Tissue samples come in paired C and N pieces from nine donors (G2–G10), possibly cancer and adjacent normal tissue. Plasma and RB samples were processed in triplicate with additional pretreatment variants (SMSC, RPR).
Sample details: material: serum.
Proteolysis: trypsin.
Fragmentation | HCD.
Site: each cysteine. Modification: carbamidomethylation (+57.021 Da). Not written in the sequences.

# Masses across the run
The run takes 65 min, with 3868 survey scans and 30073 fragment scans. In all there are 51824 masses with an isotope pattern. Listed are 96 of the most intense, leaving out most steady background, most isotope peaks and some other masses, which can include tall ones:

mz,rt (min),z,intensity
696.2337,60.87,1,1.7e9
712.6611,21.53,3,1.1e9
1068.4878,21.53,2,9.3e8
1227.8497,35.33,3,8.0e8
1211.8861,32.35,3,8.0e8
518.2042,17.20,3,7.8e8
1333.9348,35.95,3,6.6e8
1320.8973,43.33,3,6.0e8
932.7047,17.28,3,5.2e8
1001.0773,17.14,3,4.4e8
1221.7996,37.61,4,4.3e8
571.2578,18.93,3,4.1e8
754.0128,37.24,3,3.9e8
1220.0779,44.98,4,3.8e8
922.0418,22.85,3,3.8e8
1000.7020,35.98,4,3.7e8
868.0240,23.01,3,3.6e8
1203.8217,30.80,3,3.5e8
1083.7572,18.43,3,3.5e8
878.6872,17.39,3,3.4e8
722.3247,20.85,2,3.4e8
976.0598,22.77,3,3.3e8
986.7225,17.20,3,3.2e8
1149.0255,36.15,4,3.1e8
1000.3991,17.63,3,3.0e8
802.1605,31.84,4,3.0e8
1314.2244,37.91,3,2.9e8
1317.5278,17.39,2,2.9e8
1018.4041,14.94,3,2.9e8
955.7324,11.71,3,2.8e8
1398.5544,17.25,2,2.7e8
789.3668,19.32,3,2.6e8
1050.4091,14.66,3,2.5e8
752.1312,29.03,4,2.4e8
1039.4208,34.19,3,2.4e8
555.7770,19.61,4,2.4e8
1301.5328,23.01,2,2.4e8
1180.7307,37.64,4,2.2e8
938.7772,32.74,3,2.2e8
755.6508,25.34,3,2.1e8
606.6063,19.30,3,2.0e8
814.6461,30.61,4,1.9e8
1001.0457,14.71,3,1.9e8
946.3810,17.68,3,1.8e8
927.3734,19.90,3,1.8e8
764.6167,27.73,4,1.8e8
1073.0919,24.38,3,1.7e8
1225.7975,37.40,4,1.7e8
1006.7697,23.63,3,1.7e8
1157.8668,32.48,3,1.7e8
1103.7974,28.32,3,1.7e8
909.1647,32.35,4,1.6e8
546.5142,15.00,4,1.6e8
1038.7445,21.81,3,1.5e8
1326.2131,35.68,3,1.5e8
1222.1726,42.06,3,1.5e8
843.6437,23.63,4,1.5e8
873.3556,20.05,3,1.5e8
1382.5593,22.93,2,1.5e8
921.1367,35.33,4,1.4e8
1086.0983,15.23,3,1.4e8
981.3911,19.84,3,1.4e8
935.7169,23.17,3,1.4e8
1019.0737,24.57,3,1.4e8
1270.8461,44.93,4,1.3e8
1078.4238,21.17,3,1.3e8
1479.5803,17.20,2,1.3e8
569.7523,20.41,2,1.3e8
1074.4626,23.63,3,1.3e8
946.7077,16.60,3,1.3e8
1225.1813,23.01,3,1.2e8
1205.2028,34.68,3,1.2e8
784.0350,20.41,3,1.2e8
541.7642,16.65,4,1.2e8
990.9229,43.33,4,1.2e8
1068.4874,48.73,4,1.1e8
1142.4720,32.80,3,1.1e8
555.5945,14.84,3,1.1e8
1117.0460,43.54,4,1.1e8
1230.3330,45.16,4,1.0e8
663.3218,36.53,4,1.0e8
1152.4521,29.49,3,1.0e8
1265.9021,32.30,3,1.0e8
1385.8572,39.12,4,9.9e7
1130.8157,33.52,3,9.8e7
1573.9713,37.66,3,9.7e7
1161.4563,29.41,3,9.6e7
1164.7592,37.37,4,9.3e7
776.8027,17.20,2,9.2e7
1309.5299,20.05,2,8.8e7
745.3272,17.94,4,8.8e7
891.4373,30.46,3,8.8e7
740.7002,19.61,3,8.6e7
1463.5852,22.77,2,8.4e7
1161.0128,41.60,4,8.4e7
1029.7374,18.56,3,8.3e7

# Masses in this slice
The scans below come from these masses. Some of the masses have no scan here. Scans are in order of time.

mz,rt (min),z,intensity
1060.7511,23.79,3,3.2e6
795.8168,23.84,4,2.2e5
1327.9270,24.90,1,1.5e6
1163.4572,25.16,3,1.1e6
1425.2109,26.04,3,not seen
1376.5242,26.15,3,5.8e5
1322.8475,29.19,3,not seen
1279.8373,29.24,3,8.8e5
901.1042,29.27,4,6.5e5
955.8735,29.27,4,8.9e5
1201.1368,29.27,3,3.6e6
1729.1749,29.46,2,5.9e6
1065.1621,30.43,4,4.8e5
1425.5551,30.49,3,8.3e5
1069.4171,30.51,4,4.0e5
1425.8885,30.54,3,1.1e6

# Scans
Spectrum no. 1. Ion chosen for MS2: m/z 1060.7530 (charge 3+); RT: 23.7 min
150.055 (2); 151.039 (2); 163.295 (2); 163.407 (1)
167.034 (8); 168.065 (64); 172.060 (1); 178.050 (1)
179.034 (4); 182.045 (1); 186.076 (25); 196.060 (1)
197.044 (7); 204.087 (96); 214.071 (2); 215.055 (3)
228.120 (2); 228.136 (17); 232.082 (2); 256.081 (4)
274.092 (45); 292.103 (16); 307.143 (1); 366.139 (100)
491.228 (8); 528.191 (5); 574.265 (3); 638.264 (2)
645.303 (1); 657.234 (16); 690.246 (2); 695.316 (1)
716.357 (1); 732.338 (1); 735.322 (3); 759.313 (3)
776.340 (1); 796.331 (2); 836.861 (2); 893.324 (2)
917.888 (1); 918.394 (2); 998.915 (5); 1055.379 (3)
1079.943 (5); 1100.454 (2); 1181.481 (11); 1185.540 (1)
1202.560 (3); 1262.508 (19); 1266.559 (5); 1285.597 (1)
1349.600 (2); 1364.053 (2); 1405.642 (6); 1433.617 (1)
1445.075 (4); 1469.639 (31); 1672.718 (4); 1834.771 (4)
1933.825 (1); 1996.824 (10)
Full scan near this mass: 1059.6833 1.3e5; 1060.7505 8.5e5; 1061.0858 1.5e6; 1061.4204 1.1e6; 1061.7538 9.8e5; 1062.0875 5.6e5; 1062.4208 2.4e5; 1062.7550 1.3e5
Candidate peptides:
1) LGN[Glycan:HexNAc4Hex5NeuAc1]WSAM[Oxidation]PSCK [fairly high, 90%]
Interpreted peaks:
y_2 +CK: 307.143
y_4 +PS: 491.228
y_5 +M[Oxidation]: 638.264
y_7 +SA: 796.331
b_7: 776.340
y_5-CH4SO: 574.265
y_6-CH4SO: 645.303
y_7-CH4SO: 732.338
b_7-NH3: 759.313
HexNAc-2H2O oxonium: 168.065
HexNAc-H2O oxonium: 186.076
HexNAc oxonium: 204.087
NeuAc-H2O oxonium: 274.092
NeuAc oxonium: 292.103
HexHexNAc oxonium: 366.139
Hex2HexNAc oxonium: 528.191
HexHexNAcNeuAc oxonium: 657.234
Y1(2+): 735.322
Y2(2+): 836.861
Y3(2+): 917.888
Y4(2+): 998.915
Y5(2+): 1079.943
Y0: 1266.559
Y1: 1469.639
Y2: 1672.718
Y3: 1834.771
Y4: 1996.824
Y3(2+) 13C: 918.394

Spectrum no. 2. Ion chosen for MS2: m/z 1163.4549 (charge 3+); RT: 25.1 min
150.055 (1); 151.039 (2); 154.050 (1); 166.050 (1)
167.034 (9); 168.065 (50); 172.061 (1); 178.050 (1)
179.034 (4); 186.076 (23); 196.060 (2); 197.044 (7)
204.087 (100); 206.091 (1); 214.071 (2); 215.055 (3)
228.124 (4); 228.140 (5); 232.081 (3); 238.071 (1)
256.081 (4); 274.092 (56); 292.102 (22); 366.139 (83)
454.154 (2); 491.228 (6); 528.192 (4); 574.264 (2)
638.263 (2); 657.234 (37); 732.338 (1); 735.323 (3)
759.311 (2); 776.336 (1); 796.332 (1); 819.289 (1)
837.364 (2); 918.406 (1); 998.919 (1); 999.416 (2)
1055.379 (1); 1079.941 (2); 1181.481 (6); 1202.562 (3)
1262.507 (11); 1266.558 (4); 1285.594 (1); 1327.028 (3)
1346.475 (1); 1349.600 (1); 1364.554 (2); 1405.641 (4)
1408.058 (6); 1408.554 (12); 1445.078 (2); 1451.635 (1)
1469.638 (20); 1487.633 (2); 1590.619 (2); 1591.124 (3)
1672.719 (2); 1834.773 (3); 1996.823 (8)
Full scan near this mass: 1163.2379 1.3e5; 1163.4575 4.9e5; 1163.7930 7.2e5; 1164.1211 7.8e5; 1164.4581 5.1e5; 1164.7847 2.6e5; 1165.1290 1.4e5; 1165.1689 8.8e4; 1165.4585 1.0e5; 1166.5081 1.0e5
Candidate peptides:
1) LGNWSAM[Oxidation]PSCK carrying about 2222 Da of N-glycan of unsettled composition [fairly high, 90%]
Interpreted peaks:
y_4: 491.228
y_5 +M[Oxidation]: 638.263
y_7 +SA: 796.332
b_7: 776.336
y_5-CH4SO: 574.264
y_7-CH4SO: 732.338
b_7-NH3: 759.311
HexNAc-2H2O oxonium: 168.065
HexNAc-H2O oxonium: 186.076
HexNAc oxonium: 204.087
NeuAc-H2O oxonium: 274.092
NeuAc oxonium: 292.102
HexHexNAc oxonium: 366.139
Hex2HexNAc oxonium: 528.192
HexHexNAcNeuAc oxonium: 657.234
Y1(2+): 735.323
Y4(2+): 998.919
Y5(2+): 1079.941
Y0: 1266.558
Y1: 1469.638
Y2: 1672.719
Y3: 1834.773
Y4: 1996.823
Y4(2+) 13C: 999.416

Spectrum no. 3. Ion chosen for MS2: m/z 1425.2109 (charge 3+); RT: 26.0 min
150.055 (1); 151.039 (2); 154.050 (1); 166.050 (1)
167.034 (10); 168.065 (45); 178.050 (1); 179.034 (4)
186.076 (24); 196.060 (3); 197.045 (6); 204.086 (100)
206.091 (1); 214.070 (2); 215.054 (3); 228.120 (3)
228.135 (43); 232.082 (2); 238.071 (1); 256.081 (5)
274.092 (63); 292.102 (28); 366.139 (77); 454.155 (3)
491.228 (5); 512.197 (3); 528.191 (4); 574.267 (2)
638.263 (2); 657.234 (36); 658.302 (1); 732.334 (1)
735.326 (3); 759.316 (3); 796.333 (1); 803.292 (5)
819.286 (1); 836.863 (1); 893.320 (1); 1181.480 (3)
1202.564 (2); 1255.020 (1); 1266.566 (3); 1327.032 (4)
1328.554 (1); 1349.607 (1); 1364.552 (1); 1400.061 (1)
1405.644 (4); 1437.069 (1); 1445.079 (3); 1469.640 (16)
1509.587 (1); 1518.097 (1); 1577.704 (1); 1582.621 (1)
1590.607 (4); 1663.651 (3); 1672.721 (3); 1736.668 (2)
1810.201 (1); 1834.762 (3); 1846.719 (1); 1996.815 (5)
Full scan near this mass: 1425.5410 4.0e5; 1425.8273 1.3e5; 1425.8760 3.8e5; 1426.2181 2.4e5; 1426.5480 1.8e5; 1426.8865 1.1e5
Candidate peptides:
1) LGN[Glycan:HexNAc5Hex6Fuc1NeuAc3]WSAM[Oxidation]PSCK [fairly high, 90%]
Interpreted peaks:
y_4: 491.228
y_5 +M[Oxidation]: 638.263
y_7 +SA: 796.333
y_5-CH4SO: 574.267
y_7-CH4SO: 732.334
b_7-NH3: 759.316
HexNAc-2H2O oxonium: 168.065
HexNAc-H2O oxonium: 186.076
HexNAc oxonium: 204.086
NeuAc-H2O oxonium: 274.092
NeuAc oxonium: 292.102
HexHexNAc oxonium: 366.139
HexHexNAcFuc oxonium: 512.197
Hex2HexNAc oxonium: 528.191
HexHexNAcNeuAc oxonium: 657.234
Y1(2+): 735.326
Y2(2+): 836.863
Y0: 1266.566
Y1: 1469.640
Y2: 1672.721
Y3: 1834.762
Y4: 1996.815

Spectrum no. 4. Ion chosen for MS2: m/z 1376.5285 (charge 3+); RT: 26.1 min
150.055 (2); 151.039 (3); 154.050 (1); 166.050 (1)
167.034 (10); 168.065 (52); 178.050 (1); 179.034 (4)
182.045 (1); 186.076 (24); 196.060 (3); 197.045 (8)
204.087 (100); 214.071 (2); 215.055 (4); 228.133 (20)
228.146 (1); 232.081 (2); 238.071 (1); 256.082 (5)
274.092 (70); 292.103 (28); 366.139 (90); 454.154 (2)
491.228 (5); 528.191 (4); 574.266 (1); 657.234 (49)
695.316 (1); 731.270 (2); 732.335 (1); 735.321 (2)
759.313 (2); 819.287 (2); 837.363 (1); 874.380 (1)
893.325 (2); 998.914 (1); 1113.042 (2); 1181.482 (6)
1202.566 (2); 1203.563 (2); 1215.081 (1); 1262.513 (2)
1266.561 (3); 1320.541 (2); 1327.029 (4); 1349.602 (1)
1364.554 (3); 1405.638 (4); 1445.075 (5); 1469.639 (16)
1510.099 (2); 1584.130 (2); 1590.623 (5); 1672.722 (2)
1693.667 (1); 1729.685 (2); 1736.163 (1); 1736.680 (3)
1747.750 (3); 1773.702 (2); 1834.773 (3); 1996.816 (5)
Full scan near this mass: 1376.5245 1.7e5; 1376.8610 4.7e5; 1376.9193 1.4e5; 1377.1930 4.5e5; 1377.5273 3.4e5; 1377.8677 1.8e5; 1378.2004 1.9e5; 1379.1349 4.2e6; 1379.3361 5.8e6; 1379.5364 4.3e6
Candidate peptides: not identified

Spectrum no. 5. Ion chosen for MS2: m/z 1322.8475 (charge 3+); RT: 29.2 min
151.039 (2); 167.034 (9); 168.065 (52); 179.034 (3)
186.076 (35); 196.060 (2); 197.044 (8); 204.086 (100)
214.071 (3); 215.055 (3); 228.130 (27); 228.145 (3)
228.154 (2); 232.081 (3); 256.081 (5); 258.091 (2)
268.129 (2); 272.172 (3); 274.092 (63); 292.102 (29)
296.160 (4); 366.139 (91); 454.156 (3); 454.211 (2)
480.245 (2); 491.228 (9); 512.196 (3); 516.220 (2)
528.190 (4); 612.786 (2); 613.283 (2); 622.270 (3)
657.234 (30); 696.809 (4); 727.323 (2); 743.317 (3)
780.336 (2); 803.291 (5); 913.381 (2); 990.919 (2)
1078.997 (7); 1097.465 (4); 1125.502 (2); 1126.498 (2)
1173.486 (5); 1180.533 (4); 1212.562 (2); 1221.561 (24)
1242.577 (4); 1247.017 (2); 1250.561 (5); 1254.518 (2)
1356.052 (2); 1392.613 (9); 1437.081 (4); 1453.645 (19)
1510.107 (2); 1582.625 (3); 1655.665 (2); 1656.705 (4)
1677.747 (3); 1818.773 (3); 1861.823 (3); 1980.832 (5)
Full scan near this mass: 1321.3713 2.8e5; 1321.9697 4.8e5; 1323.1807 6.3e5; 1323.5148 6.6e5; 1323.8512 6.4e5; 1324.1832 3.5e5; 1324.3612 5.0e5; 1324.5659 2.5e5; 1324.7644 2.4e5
Candidate peptides:
1) LGN[Glycan:HexNAc5Hex6Fuc1NeuAc2]WSAMPSCK [fairly high, 90%]
Interpreted peaks:
y_4: 491.228
y_5 +M: 622.270
y_7 +SA: 780.336
b_3-NH3: 268.129
b_4-NH3: 454.211
b_7-NH3: 743.317
HexNAc-2H2O oxonium: 168.065
HexNAc-H2O oxonium: 186.076
HexNAc oxonium: 204.086
NeuAc-H2O oxonium: 274.092
NeuAc oxonium: 292.102
HexHexNAc oxonium: 366.139
HexHexNAcFuc oxonium: 512.196
Hex2HexNAc oxonium: 528.190
HexHexNAcNeuAc oxonium: 657.234
Y1(2+): 727.323
Y4(2+): 990.919
Y0: 1250.561
Y1: 1453.645
Y2: 1656.705
Y3: 1818.773
Y4: 1980.832

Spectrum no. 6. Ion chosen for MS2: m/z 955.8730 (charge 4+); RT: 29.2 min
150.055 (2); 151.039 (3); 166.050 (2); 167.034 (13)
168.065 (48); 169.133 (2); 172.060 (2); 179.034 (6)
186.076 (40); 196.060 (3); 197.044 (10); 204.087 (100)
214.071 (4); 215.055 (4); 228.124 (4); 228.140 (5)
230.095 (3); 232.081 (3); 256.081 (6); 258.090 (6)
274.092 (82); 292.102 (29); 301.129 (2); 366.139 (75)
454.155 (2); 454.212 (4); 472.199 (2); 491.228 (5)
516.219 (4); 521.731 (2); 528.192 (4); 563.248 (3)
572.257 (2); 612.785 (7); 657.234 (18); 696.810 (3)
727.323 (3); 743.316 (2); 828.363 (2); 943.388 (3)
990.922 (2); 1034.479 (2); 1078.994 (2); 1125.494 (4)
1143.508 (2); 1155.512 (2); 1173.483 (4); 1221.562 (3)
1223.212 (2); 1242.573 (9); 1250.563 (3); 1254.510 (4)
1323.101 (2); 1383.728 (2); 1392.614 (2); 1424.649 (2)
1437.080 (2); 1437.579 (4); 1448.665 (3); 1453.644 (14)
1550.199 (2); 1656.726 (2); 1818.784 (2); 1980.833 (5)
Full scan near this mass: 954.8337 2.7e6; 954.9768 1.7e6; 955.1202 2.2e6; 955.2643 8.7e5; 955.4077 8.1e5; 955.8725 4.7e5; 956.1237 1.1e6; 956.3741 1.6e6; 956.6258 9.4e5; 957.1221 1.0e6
Candidate peptides: unidentified

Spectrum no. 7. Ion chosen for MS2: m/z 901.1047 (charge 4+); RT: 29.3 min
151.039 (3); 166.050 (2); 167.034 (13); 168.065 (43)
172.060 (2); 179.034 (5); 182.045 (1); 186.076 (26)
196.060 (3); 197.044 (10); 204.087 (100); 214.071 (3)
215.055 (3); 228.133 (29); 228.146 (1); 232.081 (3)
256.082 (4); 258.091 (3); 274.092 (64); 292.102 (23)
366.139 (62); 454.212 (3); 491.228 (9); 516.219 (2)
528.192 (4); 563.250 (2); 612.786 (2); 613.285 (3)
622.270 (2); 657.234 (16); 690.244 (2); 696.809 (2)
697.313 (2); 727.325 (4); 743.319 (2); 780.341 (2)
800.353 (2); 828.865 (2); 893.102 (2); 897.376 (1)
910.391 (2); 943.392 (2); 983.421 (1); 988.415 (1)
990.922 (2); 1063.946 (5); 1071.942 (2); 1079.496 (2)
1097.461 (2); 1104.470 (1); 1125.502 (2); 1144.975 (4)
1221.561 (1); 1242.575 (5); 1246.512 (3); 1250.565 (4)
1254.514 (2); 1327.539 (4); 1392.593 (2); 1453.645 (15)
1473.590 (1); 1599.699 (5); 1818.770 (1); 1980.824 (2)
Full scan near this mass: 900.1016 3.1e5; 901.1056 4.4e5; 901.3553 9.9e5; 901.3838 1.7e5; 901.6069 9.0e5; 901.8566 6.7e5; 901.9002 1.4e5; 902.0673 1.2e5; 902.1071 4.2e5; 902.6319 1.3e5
Candidate peptides:
1) LGN[Glycan:HexNAc4Hex5Fuc1NeuAc2]WSAMPSCK [fairly high, 90%]
Interpreted peaks:
y_4: 491.228
y_5 +M: 622.270
y_7 +SA: 780.341
b_10: 1104.470
b_4-NH3: 454.212
b_7-NH3: 743.319
HexNAc-2H2O oxonium: 168.065
HexNAc-H2O oxonium: 186.076
HexNAc oxonium: 204.087
NeuAc-H2O oxonium: 274.092
NeuAc oxonium: 292.102
HexHexNAc oxonium: 366.139
Hex2HexNAc oxonium: 528.192
HexHexNAcNeuAc oxonium: 657.234
Y1(2+): 727.325
Y1+Fuc(2+): 800.353
Y2(2+): 828.865
Y4(2+): 990.922
Y5(2+): 1071.942
Y0: 1250.565
Y1: 1453.645
Y1+Fuc: 1599.699
Y3: 1818.770
Y4: 1980.824

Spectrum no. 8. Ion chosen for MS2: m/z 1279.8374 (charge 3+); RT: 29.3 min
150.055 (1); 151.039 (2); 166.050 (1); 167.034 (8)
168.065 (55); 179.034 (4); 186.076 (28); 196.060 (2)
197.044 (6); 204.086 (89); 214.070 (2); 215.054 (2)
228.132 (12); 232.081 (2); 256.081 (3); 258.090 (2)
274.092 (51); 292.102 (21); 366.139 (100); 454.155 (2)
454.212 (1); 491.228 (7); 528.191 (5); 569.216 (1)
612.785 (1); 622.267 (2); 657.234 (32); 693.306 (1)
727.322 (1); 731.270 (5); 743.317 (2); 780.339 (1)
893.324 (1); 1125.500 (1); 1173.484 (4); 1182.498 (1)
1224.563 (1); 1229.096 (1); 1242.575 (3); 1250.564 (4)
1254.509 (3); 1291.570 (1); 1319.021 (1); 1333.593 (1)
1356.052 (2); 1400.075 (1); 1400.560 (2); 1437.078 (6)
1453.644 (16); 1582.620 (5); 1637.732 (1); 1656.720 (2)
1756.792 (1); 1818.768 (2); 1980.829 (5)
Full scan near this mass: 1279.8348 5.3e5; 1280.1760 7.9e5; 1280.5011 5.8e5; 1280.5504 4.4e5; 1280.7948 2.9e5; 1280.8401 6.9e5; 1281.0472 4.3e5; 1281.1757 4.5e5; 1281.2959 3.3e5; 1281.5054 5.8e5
Candidate peptides:
1) LGNWSAMPSCK carrying about 2587 Da of N-glycan of unsettled composition [fairly high, 90%]
Interpreted peaks:
y_4: 491.228
y_5 +M: 622.267
y_6 +A: 693.306
y_7 +S: 780.339
b_4-NH3: 454.212
b_7-NH3: 743.317
HexNAc-2H2O oxonium: 168.065
HexNAc-H2O oxonium: 186.076
HexNAc oxonium: 204.086
NeuAc-H2O oxonium: 274.092
NeuAc oxonium: 292.102
HexHexNAc oxonium: 366.139
Hex2HexNAc oxonium: 528.191
HexHexNAcNeuAc oxonium: 657.234
Y1(2+): 727.322
Y0: 1250.564
Y1: 1453.644
Y2: 1656.720
Y3: 1818.768
Y4: 1980.829

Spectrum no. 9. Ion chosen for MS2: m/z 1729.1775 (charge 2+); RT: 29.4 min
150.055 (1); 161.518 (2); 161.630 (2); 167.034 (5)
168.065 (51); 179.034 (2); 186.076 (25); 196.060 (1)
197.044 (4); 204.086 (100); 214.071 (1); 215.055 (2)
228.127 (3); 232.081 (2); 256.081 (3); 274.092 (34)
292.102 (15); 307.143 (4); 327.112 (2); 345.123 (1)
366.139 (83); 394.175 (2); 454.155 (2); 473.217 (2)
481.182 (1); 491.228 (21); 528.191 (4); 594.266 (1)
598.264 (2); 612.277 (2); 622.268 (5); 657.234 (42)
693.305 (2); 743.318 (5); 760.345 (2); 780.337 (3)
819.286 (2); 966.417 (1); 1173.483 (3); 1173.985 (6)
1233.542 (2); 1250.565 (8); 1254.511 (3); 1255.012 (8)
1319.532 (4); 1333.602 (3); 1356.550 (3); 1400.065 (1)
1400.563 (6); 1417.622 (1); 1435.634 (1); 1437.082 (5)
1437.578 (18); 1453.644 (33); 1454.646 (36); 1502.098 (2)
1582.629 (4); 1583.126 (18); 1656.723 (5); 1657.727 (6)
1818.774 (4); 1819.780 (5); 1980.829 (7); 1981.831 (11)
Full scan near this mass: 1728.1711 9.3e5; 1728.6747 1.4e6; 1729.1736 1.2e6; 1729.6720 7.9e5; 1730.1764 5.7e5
Candidate peptides:
1) LGN[Glycan:HexNAc4Hex5NeuAc2]WSAMPSCK selected as M+2 [fairly high, 90%]
Interpreted peaks:
y_2 +CK: 307.143
y_3 +S: 394.175
y_4 +P: 491.228
y_5 +M: 622.268
y_6 +A: 693.305
y_7 +S: 780.337
y_8 +W: 966.417
b_7: 760.345
y_4-H2O: 473.217
b_6-NH3: 612.277
b_7-NH3: 743.318
HexNAc-2H2O oxonium: 168.065
HexNAc-H2O oxonium: 186.076
HexNAc oxonium: 204.086
NeuAc-H2O oxonium: 274.092
NeuAc oxonium: 292.102
HexHexNAc oxonium: 366.139
Hex2HexNAc oxonium: 528.191
HexHexNAcNeuAc oxonium: 657.234
Y0: 1250.565
Y1: 1453.644
Y2: 1656.723
Y3: 1818.774
Y4: 1980.829
internal PSC-H2O: 327.112
internal PSC: 345.123
Y1 13C: 1454.646
Y2 13C: 1657.727
Y3 13C: 1819.780
Y4 13C: 1981.831

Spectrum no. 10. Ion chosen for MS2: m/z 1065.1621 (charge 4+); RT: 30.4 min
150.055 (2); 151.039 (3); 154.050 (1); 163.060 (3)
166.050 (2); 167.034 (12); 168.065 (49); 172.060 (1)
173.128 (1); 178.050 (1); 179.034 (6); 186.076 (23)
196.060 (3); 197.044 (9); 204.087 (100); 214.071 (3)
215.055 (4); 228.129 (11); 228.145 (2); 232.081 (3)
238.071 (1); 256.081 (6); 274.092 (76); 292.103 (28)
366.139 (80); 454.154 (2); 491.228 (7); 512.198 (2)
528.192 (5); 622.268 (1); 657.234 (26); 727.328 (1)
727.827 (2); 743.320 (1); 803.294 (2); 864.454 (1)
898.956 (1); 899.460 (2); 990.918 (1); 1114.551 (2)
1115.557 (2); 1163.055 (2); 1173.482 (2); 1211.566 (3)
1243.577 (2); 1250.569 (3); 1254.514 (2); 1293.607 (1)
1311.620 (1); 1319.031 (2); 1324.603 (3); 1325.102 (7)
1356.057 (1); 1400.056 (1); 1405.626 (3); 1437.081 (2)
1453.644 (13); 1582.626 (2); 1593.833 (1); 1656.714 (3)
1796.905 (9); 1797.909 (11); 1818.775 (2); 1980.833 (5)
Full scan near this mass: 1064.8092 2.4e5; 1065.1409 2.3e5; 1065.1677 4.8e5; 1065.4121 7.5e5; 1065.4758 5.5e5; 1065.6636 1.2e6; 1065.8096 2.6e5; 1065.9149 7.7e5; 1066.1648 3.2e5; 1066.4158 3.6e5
Candidate peptides:
1) LGN[Glycan:HexNAc5Hex6Fuc1NeuAc3]WSAMPSCK [fairly high, 90%]
Interpreted peaks:
y_4: 491.228
y_5 +M: 622.268
b_7-NH3: 743.320
HexNAc-2H2O oxonium: 168.065
HexNAc-H2O oxonium: 186.076
HexNAc oxonium: 204.087
NeuAc-H2O oxonium: 274.092
NeuAc oxonium: 292.103
HexHexNAc oxonium: 366.139
HexHexNAcFuc oxonium: 512.198
Hex2HexNAc oxonium: 528.192
HexHexNAcNeuAc oxonium: 657.234
Y1(2+): 727.328
Y4(2+): 990.918
Y0: 1250.569
Y1: 1453.644
Y2: 1656.714
Y3: 1818.775
Y4: 1980.833
Y1(2+) 13C: 727.827

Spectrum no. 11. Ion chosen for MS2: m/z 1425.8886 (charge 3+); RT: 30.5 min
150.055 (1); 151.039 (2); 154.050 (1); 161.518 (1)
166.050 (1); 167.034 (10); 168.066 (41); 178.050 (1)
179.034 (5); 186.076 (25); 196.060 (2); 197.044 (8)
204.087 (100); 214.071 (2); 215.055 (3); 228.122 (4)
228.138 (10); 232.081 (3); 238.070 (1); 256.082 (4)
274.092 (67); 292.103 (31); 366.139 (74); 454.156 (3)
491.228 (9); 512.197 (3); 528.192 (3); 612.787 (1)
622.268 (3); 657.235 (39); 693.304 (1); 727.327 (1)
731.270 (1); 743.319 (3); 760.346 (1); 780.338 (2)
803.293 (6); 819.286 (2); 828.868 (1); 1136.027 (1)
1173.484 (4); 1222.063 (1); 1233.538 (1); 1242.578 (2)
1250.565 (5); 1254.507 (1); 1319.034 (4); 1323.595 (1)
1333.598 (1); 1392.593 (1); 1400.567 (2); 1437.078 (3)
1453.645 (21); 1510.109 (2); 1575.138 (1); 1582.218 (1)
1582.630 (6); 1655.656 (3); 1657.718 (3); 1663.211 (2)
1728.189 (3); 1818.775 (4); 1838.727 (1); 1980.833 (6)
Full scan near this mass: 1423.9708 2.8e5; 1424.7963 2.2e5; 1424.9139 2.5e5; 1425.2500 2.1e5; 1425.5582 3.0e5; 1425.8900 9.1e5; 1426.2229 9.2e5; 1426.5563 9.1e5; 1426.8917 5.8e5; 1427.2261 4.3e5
Candidate peptides:
1) LGNWSAMPSCK plus an N-glycan near 3024 Da; its composition is open, taking the precursor as the M+1 isotope peak [fairly high, 90%]
Interpreted peaks:
y_4: 491.228
y_5 +M: 622.268
y_6 +A: 693.304
y_7 +S: 780.338
b_7: 760.346
b_7-NH3: 743.319
HexNAc-2H2O oxonium: 168.066
HexNAc-H2O oxonium: 186.076
HexNAc oxonium: 204.087
NeuAc-H2O oxonium: 274.092
NeuAc oxonium: 292.103
HexHexNAc oxonium: 366.139
HexHexNAcFuc oxonium: 512.197
Hex2HexNAc oxonium: 528.192
HexHexNAcNeuAc oxonium: 657.235
Y1(2+): 727.327
Y2(2+): 828.868
Y0: 1250.565
Y1: 1453.645
Y3: 1818.775
Y4: 1980.833

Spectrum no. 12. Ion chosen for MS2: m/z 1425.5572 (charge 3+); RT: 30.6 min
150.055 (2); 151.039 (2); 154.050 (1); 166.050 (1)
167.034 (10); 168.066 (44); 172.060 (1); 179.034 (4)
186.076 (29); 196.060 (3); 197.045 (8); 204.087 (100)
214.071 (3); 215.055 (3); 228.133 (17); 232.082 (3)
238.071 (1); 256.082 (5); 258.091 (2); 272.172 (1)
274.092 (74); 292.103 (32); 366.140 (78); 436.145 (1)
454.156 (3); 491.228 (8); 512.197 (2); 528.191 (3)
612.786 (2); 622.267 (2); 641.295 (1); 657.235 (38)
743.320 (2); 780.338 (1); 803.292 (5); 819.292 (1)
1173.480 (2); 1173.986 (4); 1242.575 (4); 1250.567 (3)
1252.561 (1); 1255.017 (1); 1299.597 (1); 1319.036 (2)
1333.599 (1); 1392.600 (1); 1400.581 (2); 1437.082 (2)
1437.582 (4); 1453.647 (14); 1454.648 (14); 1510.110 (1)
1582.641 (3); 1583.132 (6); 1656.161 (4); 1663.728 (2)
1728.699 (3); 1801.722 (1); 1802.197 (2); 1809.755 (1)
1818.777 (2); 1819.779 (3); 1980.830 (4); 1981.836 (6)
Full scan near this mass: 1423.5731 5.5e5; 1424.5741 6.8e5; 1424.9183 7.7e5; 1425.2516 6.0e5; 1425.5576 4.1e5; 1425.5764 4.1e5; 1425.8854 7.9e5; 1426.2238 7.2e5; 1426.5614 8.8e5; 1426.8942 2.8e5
Candidate peptides:
1) LGNWSAMPSCK carrying about 3024 Da of N-glycan of unsettled composition [fairly high, 90%]
Interpreted peaks:
y_4: 491.228
y_5 +M: 622.267
y_7 +SA: 780.338
b_7-NH3: 743.320
HexNAc-2H2O oxonium: 168.066
HexNAc-H2O oxonium: 186.076
HexNAc oxonium: 204.087
NeuAc-H2O oxonium: 274.092
NeuAc oxonium: 292.103
HexHexNAc oxonium: 366.140
HexHexNAcFuc oxonium: 512.197
Hex2HexNAc oxonium: 528.191
HexHexNAcNeuAc oxonium: 657.235
Y0: 1250.567
Y1: 1453.647
Y3: 1818.777
Y4: 1980.830
Y1 13C: 1454.648
Y3 13C: 1819.779
Y4 13C: 1981.836

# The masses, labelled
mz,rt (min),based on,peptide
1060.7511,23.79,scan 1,LGN[Glycan:HexNAc4Hex5NeuAc1]WSAM[Oxidation]PSCK
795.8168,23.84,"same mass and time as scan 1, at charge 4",LGN[Glycan:HexNAc4Hex5NeuAc1]WSAM[Oxidation]PSCK
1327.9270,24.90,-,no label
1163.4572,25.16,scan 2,LGNWSAM[Oxidation]PSCK carrying about 2222 Da of N-glycan of unsettled composition
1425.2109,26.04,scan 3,LGN[Glycan:HexNAc5Hex6Fuc1NeuAc3]WSAM[Oxidation]PSCK
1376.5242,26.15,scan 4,no label
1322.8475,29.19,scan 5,LGN[Glycan:HexNAc5Hex6Fuc1NeuAc2]WSAMPSCK
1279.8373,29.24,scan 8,"LGNWSAMPSCK with an N-glycan of about 2587 Da, composition not settled"
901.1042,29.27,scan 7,LGN[Glycan:HexNAc4Hex5Fuc1NeuAc2]WSAMPSCK
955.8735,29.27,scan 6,no label
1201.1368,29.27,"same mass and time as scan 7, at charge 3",LGN[Glycan:HexNAc4Hex5Fuc1NeuAc2]WSAMPSCK
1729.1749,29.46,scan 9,LGN[Glycan:HexNAc4Hex5NeuAc2]WSAMPSCK selected as M+2
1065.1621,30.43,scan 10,LGN[Glycan:HexNAc5Hex6Fuc1NeuAc3]WSAMPSCK
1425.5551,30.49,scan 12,"LGNWSAMPSCK, glycosylated (about 3024 Da of glycan, composition uncertain)"
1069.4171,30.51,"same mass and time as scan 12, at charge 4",LGNWSAMPSCK plus an N-glycan near 3024 Da; its composition is open
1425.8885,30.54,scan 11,"LGNWSAMPSCK, glycosylated (about 3024 Da of glycan, composition uncertain), taking the precursor as the M+1 isotope peak"